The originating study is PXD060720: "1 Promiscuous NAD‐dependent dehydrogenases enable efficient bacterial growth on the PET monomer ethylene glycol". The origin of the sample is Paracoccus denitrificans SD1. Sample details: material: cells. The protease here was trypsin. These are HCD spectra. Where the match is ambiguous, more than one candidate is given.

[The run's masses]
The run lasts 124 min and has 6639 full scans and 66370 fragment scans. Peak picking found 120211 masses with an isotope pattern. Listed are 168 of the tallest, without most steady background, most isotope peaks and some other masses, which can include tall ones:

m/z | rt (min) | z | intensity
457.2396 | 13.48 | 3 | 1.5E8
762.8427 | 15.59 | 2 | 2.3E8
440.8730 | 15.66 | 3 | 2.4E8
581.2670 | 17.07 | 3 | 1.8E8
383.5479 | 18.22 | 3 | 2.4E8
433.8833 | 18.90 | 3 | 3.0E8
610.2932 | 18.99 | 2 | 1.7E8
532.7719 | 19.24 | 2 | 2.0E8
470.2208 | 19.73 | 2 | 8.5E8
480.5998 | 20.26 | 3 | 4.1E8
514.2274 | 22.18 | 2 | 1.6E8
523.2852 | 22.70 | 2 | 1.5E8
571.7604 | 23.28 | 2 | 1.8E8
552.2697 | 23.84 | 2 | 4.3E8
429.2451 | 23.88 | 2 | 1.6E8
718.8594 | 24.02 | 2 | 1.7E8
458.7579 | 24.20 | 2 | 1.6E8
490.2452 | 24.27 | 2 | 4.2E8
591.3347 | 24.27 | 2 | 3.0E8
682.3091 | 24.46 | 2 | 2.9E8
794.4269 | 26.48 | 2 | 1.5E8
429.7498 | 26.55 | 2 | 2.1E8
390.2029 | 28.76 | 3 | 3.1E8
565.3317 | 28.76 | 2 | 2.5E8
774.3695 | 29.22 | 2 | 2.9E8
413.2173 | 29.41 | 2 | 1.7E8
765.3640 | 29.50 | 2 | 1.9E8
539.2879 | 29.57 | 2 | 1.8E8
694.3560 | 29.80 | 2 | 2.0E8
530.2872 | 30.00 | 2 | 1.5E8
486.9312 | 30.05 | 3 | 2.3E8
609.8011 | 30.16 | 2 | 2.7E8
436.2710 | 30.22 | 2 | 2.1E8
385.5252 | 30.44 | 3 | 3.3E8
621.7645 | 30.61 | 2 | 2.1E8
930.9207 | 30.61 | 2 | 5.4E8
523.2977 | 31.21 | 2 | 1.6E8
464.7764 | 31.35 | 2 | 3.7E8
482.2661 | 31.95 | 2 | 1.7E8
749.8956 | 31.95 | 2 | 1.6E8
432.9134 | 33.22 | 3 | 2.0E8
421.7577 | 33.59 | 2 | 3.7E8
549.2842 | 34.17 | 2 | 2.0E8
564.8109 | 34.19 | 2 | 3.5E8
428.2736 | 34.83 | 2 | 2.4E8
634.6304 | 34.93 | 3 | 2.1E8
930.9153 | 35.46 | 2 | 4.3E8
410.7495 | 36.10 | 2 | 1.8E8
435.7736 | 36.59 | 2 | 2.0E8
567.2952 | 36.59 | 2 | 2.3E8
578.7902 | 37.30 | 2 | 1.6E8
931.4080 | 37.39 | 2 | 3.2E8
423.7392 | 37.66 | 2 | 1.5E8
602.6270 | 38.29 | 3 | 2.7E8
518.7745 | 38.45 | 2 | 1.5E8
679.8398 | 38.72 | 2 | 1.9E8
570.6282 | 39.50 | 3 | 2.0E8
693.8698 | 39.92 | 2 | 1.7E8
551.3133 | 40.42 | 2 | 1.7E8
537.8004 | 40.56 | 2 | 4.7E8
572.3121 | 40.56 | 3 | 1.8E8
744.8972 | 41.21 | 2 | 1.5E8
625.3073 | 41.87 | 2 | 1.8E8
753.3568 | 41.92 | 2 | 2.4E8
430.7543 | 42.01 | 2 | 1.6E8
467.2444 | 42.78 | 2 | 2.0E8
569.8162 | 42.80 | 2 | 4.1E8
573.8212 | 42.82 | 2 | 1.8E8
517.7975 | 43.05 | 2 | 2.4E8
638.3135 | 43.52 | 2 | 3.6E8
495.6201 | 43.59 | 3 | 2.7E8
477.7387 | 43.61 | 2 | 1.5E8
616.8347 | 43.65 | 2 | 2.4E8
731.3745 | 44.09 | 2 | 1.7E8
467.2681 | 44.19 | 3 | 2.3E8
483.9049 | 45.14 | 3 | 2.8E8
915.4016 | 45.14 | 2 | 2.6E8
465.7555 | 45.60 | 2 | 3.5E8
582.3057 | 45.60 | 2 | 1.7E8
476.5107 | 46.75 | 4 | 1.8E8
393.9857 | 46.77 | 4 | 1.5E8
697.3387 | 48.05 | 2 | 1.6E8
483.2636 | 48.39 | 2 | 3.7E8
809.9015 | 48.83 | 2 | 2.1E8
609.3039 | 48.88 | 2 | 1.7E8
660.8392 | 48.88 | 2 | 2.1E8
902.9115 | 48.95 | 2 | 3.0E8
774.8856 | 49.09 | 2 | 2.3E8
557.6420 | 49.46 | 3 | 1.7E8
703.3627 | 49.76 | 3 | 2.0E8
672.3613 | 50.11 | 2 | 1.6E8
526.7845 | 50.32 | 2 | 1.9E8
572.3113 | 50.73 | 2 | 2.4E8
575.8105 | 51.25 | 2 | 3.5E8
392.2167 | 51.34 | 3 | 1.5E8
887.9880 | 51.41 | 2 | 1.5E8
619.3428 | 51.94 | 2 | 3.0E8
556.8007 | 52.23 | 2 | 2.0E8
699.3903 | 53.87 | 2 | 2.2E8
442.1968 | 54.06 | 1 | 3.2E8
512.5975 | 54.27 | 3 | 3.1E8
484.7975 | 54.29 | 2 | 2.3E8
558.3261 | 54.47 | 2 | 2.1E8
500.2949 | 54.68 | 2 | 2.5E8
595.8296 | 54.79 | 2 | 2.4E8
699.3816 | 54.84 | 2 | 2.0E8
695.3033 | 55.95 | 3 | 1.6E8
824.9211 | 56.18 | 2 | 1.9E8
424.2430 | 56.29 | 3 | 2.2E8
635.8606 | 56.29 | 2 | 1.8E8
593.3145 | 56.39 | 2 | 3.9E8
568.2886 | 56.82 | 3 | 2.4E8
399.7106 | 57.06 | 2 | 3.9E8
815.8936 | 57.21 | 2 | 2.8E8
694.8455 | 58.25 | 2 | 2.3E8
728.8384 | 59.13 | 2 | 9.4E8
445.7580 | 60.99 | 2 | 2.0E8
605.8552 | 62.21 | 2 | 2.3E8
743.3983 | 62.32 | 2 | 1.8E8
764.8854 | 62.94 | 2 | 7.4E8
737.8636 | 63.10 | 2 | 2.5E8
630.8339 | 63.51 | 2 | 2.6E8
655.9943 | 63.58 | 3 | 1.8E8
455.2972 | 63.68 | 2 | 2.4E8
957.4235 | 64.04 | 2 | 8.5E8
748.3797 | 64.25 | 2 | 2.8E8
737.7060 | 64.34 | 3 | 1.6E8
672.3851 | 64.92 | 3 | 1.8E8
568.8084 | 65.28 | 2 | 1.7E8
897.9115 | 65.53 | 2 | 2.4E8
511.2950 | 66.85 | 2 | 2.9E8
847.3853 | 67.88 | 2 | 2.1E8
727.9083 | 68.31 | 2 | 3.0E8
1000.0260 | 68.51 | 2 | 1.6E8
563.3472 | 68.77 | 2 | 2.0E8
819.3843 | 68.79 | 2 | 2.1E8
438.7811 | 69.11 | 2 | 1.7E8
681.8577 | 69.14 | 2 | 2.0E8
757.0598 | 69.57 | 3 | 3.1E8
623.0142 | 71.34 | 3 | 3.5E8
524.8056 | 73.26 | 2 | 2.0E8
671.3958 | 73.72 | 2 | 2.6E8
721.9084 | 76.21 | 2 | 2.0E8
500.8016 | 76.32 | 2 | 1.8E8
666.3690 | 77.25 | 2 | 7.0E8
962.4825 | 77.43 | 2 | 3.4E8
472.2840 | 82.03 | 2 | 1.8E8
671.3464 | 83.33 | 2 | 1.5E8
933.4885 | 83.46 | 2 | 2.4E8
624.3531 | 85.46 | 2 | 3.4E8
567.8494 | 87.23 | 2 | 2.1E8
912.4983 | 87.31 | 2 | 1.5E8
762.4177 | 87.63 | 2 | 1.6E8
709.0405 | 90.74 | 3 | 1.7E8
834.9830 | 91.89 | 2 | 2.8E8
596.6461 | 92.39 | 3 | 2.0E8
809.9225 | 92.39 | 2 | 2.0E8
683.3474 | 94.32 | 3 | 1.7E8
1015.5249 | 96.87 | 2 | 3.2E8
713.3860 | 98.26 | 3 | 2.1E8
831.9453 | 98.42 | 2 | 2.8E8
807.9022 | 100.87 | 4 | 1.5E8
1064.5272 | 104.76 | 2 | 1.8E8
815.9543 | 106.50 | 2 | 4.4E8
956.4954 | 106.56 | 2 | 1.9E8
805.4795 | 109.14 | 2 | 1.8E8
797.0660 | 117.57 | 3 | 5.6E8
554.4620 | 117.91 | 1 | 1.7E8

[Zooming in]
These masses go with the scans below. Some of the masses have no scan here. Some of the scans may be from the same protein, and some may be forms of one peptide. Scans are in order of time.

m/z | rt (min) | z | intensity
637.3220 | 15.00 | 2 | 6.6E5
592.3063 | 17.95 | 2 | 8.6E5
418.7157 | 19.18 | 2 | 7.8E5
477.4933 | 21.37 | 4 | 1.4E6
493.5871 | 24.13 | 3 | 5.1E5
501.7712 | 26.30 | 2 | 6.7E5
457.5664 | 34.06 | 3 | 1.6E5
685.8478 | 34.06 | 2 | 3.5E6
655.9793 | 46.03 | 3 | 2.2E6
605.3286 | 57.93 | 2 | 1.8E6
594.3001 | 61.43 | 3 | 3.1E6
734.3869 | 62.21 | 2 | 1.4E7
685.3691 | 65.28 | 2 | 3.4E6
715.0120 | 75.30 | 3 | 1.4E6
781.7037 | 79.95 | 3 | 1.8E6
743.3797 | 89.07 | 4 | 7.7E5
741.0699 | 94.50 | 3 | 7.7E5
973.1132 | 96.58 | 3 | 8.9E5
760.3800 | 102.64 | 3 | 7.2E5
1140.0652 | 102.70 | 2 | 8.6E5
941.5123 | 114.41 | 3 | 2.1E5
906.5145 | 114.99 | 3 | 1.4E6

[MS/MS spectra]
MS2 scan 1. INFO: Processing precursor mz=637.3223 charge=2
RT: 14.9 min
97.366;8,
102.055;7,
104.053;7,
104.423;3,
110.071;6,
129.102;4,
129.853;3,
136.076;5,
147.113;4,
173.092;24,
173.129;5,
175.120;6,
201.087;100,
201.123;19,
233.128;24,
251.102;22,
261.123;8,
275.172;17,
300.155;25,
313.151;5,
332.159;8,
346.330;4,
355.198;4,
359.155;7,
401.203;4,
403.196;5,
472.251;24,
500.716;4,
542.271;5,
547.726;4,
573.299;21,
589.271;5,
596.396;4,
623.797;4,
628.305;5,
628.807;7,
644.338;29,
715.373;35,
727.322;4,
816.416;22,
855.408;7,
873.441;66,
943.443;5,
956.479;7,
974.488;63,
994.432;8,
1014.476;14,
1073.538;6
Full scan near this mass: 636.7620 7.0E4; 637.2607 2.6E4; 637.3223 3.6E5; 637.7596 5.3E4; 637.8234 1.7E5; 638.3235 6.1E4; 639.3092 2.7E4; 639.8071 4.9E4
Labelled peaks: y1 175.12, y4 472.25, y5 573.30, y6 644.34, y7 715.37, y8 816.42, y9 873.44, y10 974.49, b2 201.09, b3 300.16, b4 401.20, y10-18 956.48, a2 173.09, precursor-17^2 628.81, int(VT-28) 173.13, int(VT) 201.12, immonium E 102.06
Best hit: AEVTGTAATPAER
Probability: 99%
Lower-ranked matches: none in contention
From: Serine/threonine protein kinase (Pden_2441, A1B4T4)

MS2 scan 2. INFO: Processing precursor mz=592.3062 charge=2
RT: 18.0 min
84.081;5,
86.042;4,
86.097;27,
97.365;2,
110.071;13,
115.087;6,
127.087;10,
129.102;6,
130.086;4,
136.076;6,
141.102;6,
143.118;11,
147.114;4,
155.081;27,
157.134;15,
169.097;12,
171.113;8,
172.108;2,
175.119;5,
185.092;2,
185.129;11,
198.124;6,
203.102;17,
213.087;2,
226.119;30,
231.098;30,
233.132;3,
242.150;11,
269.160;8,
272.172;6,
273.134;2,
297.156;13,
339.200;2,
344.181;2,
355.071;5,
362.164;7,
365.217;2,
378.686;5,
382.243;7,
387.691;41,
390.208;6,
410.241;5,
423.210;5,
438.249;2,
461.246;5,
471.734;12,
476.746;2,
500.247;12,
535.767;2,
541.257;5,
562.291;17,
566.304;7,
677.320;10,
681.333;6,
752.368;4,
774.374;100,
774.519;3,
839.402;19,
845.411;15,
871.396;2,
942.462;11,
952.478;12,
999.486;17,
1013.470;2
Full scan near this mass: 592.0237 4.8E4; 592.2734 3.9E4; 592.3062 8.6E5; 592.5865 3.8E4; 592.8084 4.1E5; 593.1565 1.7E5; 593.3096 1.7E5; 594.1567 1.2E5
Labelled peaks: y1 175.12, y4 390.21, y5 461.25, y6 562.29, y7 677.32, y8 774.37, y8^2 387.69, y9 845.41, y9^2 423.21, y10 942.46, y10^2 471.73, y11 999.49, y11^2 500.25, y12^2 535.77, b2 185.13, b3 242.15, b4 339.20, b5 410.24, b11 952.48, y6-17^2 273.13, y8-18^2 378.69, a2 157.13, a5 382.24, int(GP-28) 127.09, int(PA-28) 141.10, int(GP) 155.08, int(PA) 169.10, int(PD-28) 185.09, int(PD) 213.09, int(AGP) 226.12, int(AGPA) 297.16, immonium L/I 86.10
Best hit: LAGPAPDTASAGR
Probability: 99%
Lower-ranked matches: none in contention
From: Serine/threonine protein kinase (Pden_2441, A1B4T4)

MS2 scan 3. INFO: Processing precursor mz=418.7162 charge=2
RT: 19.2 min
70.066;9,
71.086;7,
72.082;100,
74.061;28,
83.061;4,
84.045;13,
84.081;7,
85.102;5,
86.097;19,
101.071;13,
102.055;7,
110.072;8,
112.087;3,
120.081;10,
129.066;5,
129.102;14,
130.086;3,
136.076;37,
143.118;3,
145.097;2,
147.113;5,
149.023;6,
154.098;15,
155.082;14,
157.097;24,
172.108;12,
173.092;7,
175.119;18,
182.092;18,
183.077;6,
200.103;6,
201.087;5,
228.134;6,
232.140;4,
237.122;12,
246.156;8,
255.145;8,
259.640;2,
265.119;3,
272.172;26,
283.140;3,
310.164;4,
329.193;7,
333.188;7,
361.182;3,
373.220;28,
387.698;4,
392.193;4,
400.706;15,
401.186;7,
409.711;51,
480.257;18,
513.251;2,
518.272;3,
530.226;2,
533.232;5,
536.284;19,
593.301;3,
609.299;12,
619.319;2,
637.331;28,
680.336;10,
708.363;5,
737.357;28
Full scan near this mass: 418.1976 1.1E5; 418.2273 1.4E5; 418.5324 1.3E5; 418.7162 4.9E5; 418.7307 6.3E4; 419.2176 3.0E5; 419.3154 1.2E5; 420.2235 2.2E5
Labelled peaks: y1 175.12, y2 232.14, y3 333.19, y4 480.26, y5 609.30, y6 680.34, y7 737.36, b2 157.10, b3 228.13, a2 129.10, precursor-18^2 409.71, immonium V 72.08, immonium T 74.06, immonium E-18 84.05, immonium E 102.06, immonium R-17 112.09, immonium F 120.08
Best hit: VGAEFTGR
Probability: 99%
Lower-ranked matches: none in contention
From: Ribonuclease R (rnr, A1B5Z3)

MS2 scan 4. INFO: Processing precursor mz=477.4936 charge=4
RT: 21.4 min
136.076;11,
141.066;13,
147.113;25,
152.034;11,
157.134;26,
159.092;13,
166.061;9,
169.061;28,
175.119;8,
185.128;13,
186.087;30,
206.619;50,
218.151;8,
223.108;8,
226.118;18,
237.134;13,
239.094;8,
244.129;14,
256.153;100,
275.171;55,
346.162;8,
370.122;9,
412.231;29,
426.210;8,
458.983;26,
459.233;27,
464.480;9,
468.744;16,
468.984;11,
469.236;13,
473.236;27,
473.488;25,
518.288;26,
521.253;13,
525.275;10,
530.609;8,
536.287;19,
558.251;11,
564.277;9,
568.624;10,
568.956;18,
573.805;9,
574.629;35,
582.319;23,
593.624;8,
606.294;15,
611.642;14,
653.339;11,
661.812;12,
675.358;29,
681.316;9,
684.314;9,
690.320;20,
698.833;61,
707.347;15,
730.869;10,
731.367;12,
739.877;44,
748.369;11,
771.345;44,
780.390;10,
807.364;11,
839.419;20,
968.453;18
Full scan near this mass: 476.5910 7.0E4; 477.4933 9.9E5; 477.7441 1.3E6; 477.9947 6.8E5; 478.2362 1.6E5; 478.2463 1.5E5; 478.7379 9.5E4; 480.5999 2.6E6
Labelled peaks: y1 147.11, y2 218.15, y3 275.17, y4 412.23, y4^2 206.62, y5^2 256.15, y10^2 518.29, y11^2 582.32, y12^2 675.36, y13^2 739.88, y14^3 536.29, y15^3 574.63, b2 186.09, b5 558.25, b9^2 564.28, b12^2 698.83, b13^2 748.37, y11-17^2 573.81, y13-18^2 730.87, y13-17^2 731.37, b2-17 169.06, b12-17^2 690.32, precursor-17^4 473.24, int(VH) 237.13, int(DK) 244.13, int(RPGD) 426.21, immonium W 159.09, precursor-17^4 isotope 473.49
Best hit: GQDKEWQVRPGDVHGAK
Probability: 99%
Lower-ranked matches: none in contention
From: Ribonuclease R (rnr, A1B5Z3)

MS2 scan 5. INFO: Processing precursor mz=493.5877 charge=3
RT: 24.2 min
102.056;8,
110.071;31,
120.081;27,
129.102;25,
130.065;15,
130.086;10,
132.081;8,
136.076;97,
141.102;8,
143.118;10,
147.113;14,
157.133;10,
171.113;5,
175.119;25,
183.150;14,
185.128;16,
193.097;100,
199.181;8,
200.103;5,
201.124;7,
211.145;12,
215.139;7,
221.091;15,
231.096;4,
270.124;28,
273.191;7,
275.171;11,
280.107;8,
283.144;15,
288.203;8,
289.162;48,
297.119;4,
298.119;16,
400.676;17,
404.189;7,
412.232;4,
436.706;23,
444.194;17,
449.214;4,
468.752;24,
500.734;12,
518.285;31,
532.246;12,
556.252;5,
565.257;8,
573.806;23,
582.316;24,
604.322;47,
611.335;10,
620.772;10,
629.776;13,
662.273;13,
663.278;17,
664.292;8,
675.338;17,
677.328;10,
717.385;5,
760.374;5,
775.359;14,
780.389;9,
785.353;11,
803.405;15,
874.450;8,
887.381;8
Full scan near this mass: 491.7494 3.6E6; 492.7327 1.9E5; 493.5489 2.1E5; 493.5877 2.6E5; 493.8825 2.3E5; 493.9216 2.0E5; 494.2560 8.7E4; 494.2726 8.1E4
Against scan 4, this peptide measures about 428.20 Da lighter. Recurring here: scan 4's y1, y3, y4, y10^2 and y11^2.
Labelled peaks: y1 147.11, y3 275.17, y4 412.23, y8 780.39, y9^2 468.75, y10^2 518.29, y11^2 582.32, b3 444.19, y1-18 129.10, y1-17 130.09, y2-17 201.12, y11-17^2 573.81, b2-18 298.12, a1 102.06, immonium H 110.07
Best hit: EWQVRPGDVHGAK
Probability: 99%
Lower-ranked matches: none in contention
From: Ribonuclease R (rnr, A1B5Z3)

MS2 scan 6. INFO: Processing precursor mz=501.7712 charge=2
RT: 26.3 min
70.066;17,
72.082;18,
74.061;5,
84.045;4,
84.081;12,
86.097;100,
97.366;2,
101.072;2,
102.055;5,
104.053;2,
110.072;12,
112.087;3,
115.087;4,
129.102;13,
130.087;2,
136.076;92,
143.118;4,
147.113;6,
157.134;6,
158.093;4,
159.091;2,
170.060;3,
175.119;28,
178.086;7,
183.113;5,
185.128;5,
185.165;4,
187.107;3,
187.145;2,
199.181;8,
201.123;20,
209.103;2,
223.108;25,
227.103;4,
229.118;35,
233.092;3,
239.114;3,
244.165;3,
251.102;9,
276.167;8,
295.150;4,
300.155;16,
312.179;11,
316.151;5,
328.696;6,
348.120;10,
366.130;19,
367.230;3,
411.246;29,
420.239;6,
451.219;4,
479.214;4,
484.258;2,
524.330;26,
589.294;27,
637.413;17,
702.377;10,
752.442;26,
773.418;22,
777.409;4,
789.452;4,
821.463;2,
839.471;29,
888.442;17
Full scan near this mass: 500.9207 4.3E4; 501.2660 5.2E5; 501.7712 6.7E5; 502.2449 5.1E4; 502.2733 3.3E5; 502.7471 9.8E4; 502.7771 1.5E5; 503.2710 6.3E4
Labelled peaks: y1 175.12, y2 312.18, y3 411.25, y4 524.33, y5 637.41, y6 752.44, y7 839.47, y7^2 420.24, b2 251.10, b3 366.13, b4 479.21, y1-17 158.09, y2-17 295.15, y7-18 821.46, b2-18 233.09, b3-18 348.12, a2 223.11, a4 451.22, int(SDL) 316.15, immonium V 72.08, immonium L/I 86.10, immonium H 110.07, immonium R-17 112.09, immonium Y 136.08
Best hit: YSDLIVHR
Probability: 99%
Lower-ranked matches: none in contention
From: Ribonuclease R (rnr, A1B5Z3)
Probable co-eluting peptide: IDALSPETR (2+, m/z 501.27): b2 229.12, y2 276.17, b3 300.16, y5 589.29, y6 702.38, y7 773.42, y8 888.44

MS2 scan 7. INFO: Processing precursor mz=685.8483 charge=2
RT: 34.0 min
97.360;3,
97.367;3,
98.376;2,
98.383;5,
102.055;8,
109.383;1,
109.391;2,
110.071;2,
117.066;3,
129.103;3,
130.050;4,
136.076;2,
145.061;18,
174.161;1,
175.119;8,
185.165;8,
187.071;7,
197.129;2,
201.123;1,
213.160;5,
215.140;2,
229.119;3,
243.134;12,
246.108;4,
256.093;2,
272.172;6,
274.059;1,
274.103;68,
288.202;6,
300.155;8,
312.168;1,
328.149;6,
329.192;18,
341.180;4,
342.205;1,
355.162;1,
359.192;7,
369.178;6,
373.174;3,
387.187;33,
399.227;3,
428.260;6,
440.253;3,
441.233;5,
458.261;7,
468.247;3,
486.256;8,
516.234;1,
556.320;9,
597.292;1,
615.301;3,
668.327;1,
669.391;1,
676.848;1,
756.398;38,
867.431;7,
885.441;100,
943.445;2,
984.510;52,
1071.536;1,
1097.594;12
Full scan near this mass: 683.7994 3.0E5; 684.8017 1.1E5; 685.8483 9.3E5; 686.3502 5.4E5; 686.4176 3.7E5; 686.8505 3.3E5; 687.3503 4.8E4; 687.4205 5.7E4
Labelled peaks: y1 175.12, y2 272.17, y3 329.19, y4 428.26, y5 556.32, y7 756.40, y8 885.44, y9 984.51, y10 1097.59, b2 145.06, b3 274.10, b4 387.19, b5 486.26, b6 615.30, y3-17 312.17, y8-18 867.43, b3-18 256.09, b4-18 369.18, b5-18 468.25, b6-18 597.29, b7-18 668.33, a2 117.07, a3 246.11, a4 359.19, a5 458.26, precursor-18^2 676.85, int(LV-28) 185.17, int(GE) 187.07, int(VE-28) 201.12, int(LV) 213.16, int(EL-28) 215.14, int(VE) 229.12, int(EL) 243.13, int(GEL) 300.16, int(ELV) 342.21, immonium E 102.06
Best hit: SGELVEAEQVGPR
Probability: 99%
Lower-ranked matches: none in contention
From: Ribonuclease R (rnr, A1B5Z3)

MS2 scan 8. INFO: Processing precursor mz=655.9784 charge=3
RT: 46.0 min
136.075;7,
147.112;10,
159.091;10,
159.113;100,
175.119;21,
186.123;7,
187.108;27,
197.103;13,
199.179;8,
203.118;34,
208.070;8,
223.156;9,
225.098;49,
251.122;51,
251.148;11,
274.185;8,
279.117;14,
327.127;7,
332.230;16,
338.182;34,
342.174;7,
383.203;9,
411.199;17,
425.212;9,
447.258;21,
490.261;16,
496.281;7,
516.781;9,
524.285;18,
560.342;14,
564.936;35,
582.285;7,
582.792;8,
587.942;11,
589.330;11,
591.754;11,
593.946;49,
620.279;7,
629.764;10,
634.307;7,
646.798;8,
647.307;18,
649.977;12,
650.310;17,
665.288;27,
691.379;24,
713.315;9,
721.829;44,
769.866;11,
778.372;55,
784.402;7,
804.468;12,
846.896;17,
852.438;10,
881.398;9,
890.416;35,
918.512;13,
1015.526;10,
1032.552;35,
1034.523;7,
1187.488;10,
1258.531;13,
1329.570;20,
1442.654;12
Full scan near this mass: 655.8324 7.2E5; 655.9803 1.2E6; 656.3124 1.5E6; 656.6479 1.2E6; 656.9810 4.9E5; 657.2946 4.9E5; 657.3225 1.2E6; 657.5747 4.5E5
Labelled peaks: nothing assigned
Best hit: no confident match
A peptide near this m/z would explain some peaks: FMNNLMIDGKK (2+, m/z 655.83): y1 147.11, b2 279.12, y3 332.23, y4 447.26, y5 560.34, y6 691.38, y7 804.47, y8 918.51, y9 1032.55

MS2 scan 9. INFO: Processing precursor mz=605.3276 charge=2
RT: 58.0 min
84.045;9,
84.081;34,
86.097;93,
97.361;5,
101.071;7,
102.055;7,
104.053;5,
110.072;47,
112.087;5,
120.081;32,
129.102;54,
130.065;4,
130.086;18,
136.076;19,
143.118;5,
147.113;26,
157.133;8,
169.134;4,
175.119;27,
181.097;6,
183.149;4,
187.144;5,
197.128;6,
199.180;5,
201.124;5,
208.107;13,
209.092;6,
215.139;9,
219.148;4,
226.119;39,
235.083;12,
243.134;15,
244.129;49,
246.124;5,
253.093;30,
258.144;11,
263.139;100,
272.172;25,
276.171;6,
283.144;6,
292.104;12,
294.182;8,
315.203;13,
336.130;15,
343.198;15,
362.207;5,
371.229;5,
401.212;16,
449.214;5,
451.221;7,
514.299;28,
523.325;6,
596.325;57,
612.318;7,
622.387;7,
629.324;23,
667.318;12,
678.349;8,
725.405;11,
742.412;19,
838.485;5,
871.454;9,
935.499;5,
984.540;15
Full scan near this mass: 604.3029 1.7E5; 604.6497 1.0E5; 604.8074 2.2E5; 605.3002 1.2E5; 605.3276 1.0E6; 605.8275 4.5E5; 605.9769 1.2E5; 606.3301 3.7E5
Labelled peaks: y1 175.12, y3 401.21, y4 514.30, y5 629.32, y6 742.41, y7 871.45, y8 984.54, b2 226.12, b2-18 208.11, b2-17 209.09, b4-17 451.22, b6-18 678.35, a1 101.07, precursor-18^2 596.33, immonium E-18 84.05, immonium L/I 86.10, immonium E 102.06, immonium R-17 112.09
Best hit: QPLELDLPER
Probability: 99%
Lower-ranked matches: none in contention
From: Ribonuclease R (rnr, A1B5Z3)

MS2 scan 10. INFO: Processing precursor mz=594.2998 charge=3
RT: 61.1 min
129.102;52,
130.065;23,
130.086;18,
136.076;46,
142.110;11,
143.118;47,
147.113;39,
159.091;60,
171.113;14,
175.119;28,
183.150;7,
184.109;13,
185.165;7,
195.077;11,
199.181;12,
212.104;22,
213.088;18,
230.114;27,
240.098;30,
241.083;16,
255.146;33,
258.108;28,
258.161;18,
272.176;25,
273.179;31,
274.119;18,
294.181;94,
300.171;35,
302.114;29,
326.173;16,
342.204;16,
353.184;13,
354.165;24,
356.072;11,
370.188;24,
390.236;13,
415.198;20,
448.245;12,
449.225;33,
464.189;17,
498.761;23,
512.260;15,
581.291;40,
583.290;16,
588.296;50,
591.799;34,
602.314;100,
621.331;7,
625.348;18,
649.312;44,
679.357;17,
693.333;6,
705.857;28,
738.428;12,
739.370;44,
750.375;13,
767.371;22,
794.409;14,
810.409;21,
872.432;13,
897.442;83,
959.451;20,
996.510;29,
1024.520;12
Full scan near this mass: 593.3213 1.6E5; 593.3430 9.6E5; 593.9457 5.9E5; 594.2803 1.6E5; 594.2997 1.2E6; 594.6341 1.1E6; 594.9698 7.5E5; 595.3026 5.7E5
Labelled peaks: y1 147.11, y4 390.24, y6 602.31, y7 739.37, y7^2 370.19, y8 810.41, y9 897.44, y9^2 449.23, y10 996.51, y10^2 498.76, y11^2 591.80, y12^2 649.31, y13^2 705.86, b2 258.11, y1-18 129.10, y1-17 130.09, y11-17^2 583.29, b2-18 240.10, b2-17 241.08, b3-18 353.18, b3-17 354.17, b5-18 581.29, b6-18 767.37, b9-18 1024.52, a2 230.11, precursor-18^3 588.30, int(PD) 213.09, int(DW-28) 274.12, int(DW) 302.11, int(ILD) 342.20, int(LDW) 415.20, immonium W 159.09
Best hit: QEILDWVSAHPDATAK
Probability: 99%
Lower-ranked matches: none in contention
From: Ribonuclease R (rnr, A1B5Z3)

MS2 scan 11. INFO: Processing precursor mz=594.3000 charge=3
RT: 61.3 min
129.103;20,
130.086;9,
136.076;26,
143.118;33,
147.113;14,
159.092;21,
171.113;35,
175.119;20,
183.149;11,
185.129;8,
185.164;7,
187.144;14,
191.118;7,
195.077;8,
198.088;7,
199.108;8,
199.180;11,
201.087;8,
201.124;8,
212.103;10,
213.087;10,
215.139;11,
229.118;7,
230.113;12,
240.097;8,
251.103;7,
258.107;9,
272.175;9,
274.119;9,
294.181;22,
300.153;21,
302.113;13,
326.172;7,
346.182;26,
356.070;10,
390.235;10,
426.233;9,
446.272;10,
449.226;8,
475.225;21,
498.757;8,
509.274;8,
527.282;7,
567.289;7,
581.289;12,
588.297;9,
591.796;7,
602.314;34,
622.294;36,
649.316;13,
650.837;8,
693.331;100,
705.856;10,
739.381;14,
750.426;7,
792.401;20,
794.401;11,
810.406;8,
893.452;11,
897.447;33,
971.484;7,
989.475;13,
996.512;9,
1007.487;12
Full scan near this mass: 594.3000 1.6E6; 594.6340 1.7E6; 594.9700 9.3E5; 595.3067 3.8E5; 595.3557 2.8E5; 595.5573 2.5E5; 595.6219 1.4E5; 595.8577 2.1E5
Same precursor as scan 10 and at about the same time. Recurring here: that scan's y8, y9, y9^2, y10, y10^2, y11^2, y12^2 and y13^2.
Labelled peaks: y1 147.11, y4 390.24, y6 602.31, y7 739.38, y8 810.41, y9 897.45, y9^2 449.23, y10 996.51, y10^2 498.76, y11^2 591.80, y12^2 649.32, y13^2 705.86, b2 258.11, b8 971.48, y1-18 129.10, y1-17 130.09, y2-17 201.12, y8-18 792.40, b2-18 240.10, b5-18 581.29, a2 230.11, precursor-18^3 588.30, immonium W 159.09
Best hit: QEILDWVSAHPDATAK
Probability: 99%
Lower-ranked matches: none in contention
From: Ribonuclease R (rnr, A1B5Z3)

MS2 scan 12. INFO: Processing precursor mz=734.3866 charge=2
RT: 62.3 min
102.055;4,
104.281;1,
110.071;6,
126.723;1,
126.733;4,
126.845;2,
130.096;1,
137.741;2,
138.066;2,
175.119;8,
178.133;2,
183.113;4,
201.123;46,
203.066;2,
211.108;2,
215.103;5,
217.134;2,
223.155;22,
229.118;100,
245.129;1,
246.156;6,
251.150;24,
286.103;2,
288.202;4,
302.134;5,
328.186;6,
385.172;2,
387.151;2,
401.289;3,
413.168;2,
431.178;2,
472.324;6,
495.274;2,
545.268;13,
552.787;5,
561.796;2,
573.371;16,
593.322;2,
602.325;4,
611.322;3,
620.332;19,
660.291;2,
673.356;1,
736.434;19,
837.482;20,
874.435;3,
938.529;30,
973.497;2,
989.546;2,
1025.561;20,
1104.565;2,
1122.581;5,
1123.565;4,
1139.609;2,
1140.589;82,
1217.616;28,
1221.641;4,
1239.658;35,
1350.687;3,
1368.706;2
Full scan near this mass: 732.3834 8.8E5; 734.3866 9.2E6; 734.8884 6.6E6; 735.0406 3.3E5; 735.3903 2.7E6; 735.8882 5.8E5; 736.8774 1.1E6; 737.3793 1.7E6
Labelled peaks: y1 175.12, y2 246.16, y5 545.27, y6 660.29, y8 874.44, y9 973.50, y11 1217.62, b2 251.15, b4 495.27, a2 223.16, immonium H 110.07
Best hit: HLPFVTIDPSDAR
Probability: 90%
Lower-ranked matches: none in contention
From: Ribonuclease R (rnr, A1B5Z3)

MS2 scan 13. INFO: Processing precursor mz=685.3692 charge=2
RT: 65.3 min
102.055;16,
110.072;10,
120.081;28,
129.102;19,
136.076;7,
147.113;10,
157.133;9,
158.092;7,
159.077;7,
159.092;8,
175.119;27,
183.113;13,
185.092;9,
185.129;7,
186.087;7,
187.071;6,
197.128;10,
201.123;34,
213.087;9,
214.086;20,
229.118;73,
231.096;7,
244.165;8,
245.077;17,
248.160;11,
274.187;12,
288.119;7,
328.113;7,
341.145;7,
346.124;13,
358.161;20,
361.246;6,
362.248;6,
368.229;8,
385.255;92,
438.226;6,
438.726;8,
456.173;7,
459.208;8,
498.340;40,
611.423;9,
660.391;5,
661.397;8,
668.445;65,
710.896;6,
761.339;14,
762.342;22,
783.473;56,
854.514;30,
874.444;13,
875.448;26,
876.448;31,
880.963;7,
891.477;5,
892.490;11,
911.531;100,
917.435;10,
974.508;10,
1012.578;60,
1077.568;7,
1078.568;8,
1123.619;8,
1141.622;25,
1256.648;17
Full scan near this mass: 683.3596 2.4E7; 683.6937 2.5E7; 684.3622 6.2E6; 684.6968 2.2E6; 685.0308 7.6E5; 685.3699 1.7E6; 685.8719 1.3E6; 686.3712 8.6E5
Labelled peaks: y1 175.12, y3 385.26, y4 498.34, y5 611.42, y6 668.45, y7 783.47, y8 854.51, y9 911.53, y10 1012.58, y11 1141.62, y12 1256.65, b2 229.12, b3 358.16, b4 459.21, y1-17 158.09, y3-17 368.23, y11-18 1123.62, a2 201.12, int(TG) 159.08, int(AD) 187.07, int(ET-18) 213.09, int(ET) 231.10, int(DE) 245.08, int(ETG) 288.12, int(DET-18) 328.11, int(DET) 346.12, immonium E 102.06
Best hit: LDETGADGLLPIR
Probability: 99%
Lower-ranked matches: none in contention
From: Ribonuclease R (rnr, A1B5Z3)

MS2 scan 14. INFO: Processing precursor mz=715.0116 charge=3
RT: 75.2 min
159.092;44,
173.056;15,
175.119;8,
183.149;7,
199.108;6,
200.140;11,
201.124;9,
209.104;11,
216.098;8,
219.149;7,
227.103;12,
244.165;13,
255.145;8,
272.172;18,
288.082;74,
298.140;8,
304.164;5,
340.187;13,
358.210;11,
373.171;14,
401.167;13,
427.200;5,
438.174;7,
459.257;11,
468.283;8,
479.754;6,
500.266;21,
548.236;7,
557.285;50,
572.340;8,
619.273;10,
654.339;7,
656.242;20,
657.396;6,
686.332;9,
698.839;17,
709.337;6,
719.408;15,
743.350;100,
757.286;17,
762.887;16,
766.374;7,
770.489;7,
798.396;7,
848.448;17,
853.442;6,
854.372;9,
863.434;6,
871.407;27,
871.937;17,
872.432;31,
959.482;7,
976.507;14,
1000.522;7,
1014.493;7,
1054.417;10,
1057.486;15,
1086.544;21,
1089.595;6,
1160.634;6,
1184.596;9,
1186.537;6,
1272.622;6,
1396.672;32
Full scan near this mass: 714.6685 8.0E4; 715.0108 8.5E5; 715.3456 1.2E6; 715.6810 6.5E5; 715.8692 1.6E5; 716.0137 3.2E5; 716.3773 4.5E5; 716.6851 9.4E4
Labelled peaks: y1 175.12, y2 272.17, y4 500.27, y5 557.29, y6 686.33, y7 743.35, y8 871.41, y9 1057.49, y10 1186.54, y12 1396.67, y12^2 698.84, y13^2 762.89, y14^2 798.40, y15^2 871.94, y18^2 1014.49, b2 173.06, b3 288.08, b4 401.17, b5 548.24, b6 619.27, b10 1086.54, b11 1272.62, y2-17 255.15, y8-17 854.37, y8-18^2 427.20, y15-17^2 863.43, a4 373.17, precursor-17^3 709.34, int(AK) 200.14, int(PLE) 340.19, int(KPLE) 468.28, immonium W 159.09, y15^2 isotope 872.43
Best hit: DGDIFAKPLEWQGEGPMPR
Probability: 99%
Lower-ranked matches: none in contention
From: Ribonuclease R (rnr, A1B5Z3)

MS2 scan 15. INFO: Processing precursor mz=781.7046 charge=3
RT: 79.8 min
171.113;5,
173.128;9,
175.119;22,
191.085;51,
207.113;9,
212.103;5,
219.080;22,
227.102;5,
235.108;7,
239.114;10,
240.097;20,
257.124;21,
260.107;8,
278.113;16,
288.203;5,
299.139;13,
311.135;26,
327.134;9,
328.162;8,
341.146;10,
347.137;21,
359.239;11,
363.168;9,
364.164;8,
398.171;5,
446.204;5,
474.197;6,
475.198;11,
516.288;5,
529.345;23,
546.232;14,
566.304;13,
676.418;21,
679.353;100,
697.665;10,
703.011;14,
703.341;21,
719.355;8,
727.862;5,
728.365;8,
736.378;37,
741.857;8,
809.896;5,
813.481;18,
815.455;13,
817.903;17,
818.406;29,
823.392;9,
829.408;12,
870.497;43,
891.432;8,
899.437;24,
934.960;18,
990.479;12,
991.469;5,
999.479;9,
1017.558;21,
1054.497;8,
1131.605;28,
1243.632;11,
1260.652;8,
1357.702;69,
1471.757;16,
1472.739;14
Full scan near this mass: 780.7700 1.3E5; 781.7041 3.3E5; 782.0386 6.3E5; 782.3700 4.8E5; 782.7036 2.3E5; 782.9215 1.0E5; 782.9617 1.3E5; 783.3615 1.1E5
Labelled peaks: y1 175.12, y2 288.20, y3 359.24, y5 529.35, y6 676.42, y7 813.48, y8 870.50, y9 1017.56, y10 1131.61, y10^2 566.30, y11 1260.65, y12 1357.70, y12^2 679.35, y13 1471.76, y13^2 736.38, y14^2 817.90, y15^2 899.44, y16^2 934.96, b2 219.08, b3 347.14, b4 475.20, b5 546.23, y11-17 1243.63, y13-17^2 727.86, y17-17^2 990.48, y18-17^2 1054.50, a2 191.09, int(GL) 171.11, int(AY-28) 207.11, int(NP) 212.10, int(PE) 227.10, int(AY) 235.11, int(QQ) 257.12, int(MQ) 260.11, int(YN) 278.11, int(YY-28) 299.14, int(YY) 327.13, int(QQA) 328.16, int(NPE) 341.15, int(QAY) 363.17, int(AYY) 398.17, y13-17^2 isotope 728.37, y14^2 isotope 818.41
Best hit: SMQQAYYNPENFGHFGLALR
Probability: 99%
Lower-ranked matches: none in contention
From: Ribonuclease R (rnr, A1B5Z3)

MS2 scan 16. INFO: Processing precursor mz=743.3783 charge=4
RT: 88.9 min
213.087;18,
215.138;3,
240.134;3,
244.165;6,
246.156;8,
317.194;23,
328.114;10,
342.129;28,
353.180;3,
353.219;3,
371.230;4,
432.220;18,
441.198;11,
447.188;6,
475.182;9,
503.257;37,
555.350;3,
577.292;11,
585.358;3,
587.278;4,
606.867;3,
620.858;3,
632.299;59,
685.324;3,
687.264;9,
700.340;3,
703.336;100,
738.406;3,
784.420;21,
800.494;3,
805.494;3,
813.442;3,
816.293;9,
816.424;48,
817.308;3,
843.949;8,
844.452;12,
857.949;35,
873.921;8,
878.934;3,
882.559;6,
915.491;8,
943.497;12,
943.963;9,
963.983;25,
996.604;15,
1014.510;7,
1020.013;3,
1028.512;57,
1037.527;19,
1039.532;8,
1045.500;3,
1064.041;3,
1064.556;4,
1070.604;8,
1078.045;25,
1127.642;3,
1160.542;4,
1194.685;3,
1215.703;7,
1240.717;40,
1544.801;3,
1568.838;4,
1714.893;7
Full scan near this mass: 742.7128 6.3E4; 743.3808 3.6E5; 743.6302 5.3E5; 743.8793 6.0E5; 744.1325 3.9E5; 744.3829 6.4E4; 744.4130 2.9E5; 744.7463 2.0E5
Labelled peaks: y2 246.16, y3 317.19, y4 432.22, y5 503.26, y6 632.30, y7 703.34, y8 816.42, y9 915.49, b4 371.23, b6 555.35, b8 805.49, b10 1070.60, b11 1127.64, b12 1240.72, b12^2 620.86, b15^2 784.42, b16 1714.89, b16^2 857.95, b18^2 963.98, b19^2 1028.51, b20^2 1078.05, y7-18 685.32, b3-18 240.13, b4-18 353.22, int(PD) 213.09, int(PDD) 328.11, int(PDE) 342.13, int(IPDD) 441.20, int(PDDF) 475.18, int(PDDFPD) 687.26
Best hit: AVSLIAIHQHGIPDDFPDEVIAEADAAR
Probability: 99%
Lower-ranked matches: none in contention
From: Ribonuclease R (rnr, A1B5Z3)

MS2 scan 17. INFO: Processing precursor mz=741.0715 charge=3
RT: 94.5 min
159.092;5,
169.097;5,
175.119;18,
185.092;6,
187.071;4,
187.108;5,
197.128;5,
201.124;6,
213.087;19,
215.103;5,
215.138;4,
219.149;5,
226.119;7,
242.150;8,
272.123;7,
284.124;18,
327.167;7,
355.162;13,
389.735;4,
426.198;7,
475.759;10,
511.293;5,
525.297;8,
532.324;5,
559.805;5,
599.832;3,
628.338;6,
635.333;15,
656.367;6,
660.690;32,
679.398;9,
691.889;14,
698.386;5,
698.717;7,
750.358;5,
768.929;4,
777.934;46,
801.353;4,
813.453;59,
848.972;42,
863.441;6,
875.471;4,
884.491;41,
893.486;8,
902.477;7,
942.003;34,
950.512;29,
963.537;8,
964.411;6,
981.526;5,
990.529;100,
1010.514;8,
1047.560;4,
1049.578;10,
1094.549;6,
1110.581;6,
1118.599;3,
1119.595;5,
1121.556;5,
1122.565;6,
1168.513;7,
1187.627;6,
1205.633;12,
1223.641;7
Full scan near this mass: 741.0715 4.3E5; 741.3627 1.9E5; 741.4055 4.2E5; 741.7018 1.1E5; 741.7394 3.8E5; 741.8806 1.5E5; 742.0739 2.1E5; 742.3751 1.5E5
Labelled peaks: y1 175.12, y6 628.34, y11^2 599.83, y12^2 656.37, y13^2 691.89, y15^2 777.93, y16^2 813.45, y17^2 848.97, y18^2 884.49, y19^2 942.00, y20^2 990.53, y20^3 660.69, y21^3 698.39, b3 242.15, y10-17 1110.58, y15-18^2 768.93, y20-18^2 981.53, int(PA) 169.10, int(PD-28) 185.09, int(DA) 187.07, int(TL-18) 197.13, int(PD) 213.09, int(TL) 215.14, int(PDA) 284.12, int(PDAA) 355.16, int(PDAAA) 426.20, y21^3 isotope 698.72
Best hit: GALPDAAAATALAETLRPALGDR
Probability: 99%
Lower-ranked matches: none in contention
From: Serine/threonine protein kinase (Pden_2441, A1B4T4)

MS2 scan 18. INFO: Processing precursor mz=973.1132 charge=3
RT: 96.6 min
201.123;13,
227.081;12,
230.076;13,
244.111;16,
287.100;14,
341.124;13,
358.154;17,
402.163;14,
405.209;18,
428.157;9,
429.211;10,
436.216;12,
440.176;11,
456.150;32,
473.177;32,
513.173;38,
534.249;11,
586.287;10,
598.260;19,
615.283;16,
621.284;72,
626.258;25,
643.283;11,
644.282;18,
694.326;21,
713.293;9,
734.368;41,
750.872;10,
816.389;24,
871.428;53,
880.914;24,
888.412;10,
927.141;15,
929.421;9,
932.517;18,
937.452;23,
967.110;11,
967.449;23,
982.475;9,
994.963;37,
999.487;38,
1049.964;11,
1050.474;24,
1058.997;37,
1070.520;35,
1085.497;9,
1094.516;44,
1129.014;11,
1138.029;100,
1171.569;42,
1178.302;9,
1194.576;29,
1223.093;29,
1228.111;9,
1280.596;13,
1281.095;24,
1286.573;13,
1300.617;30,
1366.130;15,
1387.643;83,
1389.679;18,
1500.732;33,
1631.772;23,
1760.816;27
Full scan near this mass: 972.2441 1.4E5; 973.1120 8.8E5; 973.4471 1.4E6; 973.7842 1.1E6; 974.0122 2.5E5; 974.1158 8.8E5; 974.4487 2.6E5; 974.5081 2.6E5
Labelled peaks: y3 405.21, y4 534.25, y5 621.28, y6 734.37, y7 871.43, y7^2 436.22, y8 999.49, y9 1070.52, y10 1171.57, y10^2 586.29, y11 1300.62, y12 1387.64, y12^2 694.33, y13 1500.73, y13^2 750.87, y14 1631.77, y14^2 816.39, y15 1760.82, y15^2 880.91, y16^2 937.45, y17^2 994.96, y18^2 1059.00, y19^2 1094.52, y20^2 1138.03, y21^2 1194.58, y22^2 1223.09, y23^2 1280.60, y25^2 1366.13, b2 244.11, b3 358.15, b4 473.18, b6 643.28, b9 929.42, b12 1286.57, y18-17^2 1050.47, y19-18^2 1085.50, y20-18^2 1129.01, b3-17 341.12, b4-17 456.15, b5-17 513.17, b6-17 626.26, b7-17 713.29, precursor-18^3 967.11, precursor-17^3 967.45, int(LS) 201.12, int(ND) 230.08, int(GND) 287.10, int(SAQD) 402.16, y23^2 isotope 1281.10
Best hit: WGNDGLSAQDIEMLSETAQHISETER
Probability: 99%
Lower-ranked matches: none in contention
From: Ribonuclease R (rnr, A1B5Z3)

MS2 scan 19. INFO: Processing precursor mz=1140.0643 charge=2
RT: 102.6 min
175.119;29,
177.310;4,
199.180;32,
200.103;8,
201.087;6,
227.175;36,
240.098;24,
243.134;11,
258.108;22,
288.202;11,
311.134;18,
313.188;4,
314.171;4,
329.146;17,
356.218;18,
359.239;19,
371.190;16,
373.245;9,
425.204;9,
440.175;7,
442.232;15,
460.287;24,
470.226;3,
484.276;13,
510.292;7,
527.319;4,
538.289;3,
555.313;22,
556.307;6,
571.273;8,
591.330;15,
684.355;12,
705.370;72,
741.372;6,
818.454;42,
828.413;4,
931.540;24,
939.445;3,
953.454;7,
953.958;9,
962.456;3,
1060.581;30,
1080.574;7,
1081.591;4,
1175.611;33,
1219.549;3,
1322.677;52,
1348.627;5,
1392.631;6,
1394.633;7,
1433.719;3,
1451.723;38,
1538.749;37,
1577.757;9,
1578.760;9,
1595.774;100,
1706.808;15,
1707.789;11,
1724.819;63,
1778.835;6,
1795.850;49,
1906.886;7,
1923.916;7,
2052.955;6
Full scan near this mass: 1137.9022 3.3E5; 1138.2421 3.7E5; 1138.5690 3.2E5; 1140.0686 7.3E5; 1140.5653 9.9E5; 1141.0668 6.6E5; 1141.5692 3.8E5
Labelled peaks: y1 175.12, y2 288.20, y3 359.24, y4 460.29, y5 591.33, y6 705.37, y7 818.45, y8 931.54, y9 1060.58, y10 1175.61, y11 1322.68, y12 1451.72, y13 1538.75, y14 1595.77, y15 1724.82, y16 1795.85, y17 1923.92, y17^2 962.46, y18 2052.96, b2 227.18, b3 356.22, b4 484.28, b5 555.31, b6 684.36, b7 741.37, b8 828.41, b11 1219.55, y12-18 1433.72, y14-18 1577.76, y14-17 1578.76, y15-18 1706.81, y15-17 1707.79, y16-17 1778.84, y17-17 1906.89, y17-18^2 953.45, b5-17 538.29, b9-18 939.45, a2 199.18, a5 527.32, int(QA) 200.10, int(AE) 201.09, int(EQ-18) 240.10, int(LE) 243.13, int(EQ) 258.11, int(EQA-18) 311.13, int(EQA) 329.15, int(LEQ) 371.19, int(LEQA) 442.23, y17-18^2 isotope 953.96
Best hit: LLEQAEGSEFDELINMTALR
Probability: 99%
Lower-ranked matches: none in contention
From: Ribonuclease R (rnr, A1B5Z3)

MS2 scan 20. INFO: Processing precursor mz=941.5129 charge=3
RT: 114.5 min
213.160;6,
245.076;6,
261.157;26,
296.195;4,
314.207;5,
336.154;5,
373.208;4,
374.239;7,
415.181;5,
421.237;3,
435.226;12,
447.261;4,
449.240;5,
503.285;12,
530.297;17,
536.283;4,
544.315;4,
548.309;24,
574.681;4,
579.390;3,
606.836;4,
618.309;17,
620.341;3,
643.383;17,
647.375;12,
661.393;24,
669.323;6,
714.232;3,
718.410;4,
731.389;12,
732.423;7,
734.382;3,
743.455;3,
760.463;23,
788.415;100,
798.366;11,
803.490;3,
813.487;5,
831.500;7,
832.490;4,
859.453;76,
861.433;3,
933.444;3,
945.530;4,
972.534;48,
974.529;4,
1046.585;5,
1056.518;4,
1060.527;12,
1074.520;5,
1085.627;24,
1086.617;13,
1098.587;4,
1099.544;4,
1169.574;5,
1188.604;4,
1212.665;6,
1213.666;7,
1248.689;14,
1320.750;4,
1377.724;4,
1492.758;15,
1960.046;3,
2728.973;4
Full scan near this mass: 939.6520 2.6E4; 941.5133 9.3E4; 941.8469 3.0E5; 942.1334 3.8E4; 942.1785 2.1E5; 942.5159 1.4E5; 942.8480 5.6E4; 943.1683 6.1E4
Labelled peaks: nothing assigned
Best hit: not identified

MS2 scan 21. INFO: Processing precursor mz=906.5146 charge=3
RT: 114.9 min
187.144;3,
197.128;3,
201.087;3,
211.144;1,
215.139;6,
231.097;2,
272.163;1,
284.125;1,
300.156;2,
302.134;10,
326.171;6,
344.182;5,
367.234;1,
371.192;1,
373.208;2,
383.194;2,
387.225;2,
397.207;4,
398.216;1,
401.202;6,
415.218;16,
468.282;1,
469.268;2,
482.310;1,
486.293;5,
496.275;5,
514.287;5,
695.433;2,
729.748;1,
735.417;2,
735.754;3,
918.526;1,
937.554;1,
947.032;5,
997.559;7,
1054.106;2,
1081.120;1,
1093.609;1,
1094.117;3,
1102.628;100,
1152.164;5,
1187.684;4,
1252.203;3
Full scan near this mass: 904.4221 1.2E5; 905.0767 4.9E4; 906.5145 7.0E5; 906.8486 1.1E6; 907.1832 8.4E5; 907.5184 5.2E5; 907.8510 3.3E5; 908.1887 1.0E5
Labelled peaks: y4 482.31, y6 695.43, y8 937.55, y16^2 918.53, y17^2 947.03, y18^2 997.56, y19^2 1054.11, y20^2 1102.63, y21^2 1152.16, y22^2 1187.68, y23^2 1252.20, b2 215.14, b3 344.18, b4 415.22, b5 514.29, y20-18^2 1093.61, y20-17^2 1094.12, b2-18 197.13, b3-18 326.17, b4-18 397.21, b5-18 496.28, a2 187.14, a4 387.23, a5 486.29, int(EA) 201.09, int(PL) 211.14, int(TE) 231.10, int(TEA-18) 284.13, int(EAV) 300.16, int(TEA) 302.13, int(TEAV) 401.20
Best hit: LTEAVPLTGGLMLELLELEGRPLPR
Probability: 90%
Lower-ranked matches: none in contention
From: Ribonuclease R (rnr, A1B5Z3)

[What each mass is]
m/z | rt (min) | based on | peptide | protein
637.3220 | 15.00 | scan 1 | AEVTGTAATPAER | Serine/threonine protein kinase (A1B4T4)
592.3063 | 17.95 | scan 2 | LAGPAPDTASAGR | Serine/threonine protein kinase (A1B4T4)
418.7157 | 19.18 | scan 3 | VGAEFTGR | rnr
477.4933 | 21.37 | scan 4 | GQDKEWQVRPGDVHGAK | rnr
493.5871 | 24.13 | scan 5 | EWQVRPGDVHGAK | rnr
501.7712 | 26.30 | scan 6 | YSDLIVHR | rnr
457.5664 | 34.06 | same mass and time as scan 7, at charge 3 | SGELVEAEQVGPR | rnr
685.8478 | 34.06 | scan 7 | SGELVEAEQVGPR | rnr
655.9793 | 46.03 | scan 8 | no label | -
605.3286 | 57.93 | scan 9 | QPLELDLPER | rnr
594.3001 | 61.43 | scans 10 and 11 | QEILDWVSAHPDATAK | rnr
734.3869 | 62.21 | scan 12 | HLPFVTIDPSDAR | rnr
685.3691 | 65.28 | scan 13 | LDETGADGLLPIR | rnr
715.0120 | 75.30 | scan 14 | DGDIFAKPLEWQGEGPMPR | rnr
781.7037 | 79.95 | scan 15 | SMQQAYYNPENFGHFGLALR | rnr
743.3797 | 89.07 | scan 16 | AVSLIAIHQHGIPDDFPDEVIAEADAAR | rnr
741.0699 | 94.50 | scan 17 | GALPDAAAATALAETLRPALGDR | Serine/threonine protein kinase (A1B4T4)
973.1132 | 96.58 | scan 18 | WGNDGLSAQDIEMLSETAQHISETER | rnr
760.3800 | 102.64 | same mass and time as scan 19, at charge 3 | LLEQAEGSEFDELINMTALR | rnr
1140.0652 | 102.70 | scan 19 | LLEQAEGSEFDELINMTALR | rnr
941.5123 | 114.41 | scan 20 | no label | -
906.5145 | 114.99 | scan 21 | LTEAVPLTGGLMLELLELEGRPLPR | rnr

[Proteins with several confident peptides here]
- Scans 1, 2 and 17: 3 peptides of Serine/threonine protein kinase (Pden_2441, A1B4T4). These scans cover residues 347-359, 414-426 and 492-514 of its 701 residues.
- Scans 3, 4, 5, 6, 7, 9, 10, 11, 12, 13, 14, 15, 16, 18, 19 and 21: 15 peptides of Ribonuclease R (rnr, A1B5Z3). These scans cover residues 8-23, 80-98, 168-197, 219-246, 258-270, 417-426, 514-553, 565-572, 580-605, 627-634, 647-659 and 694-718 of its 754 residues.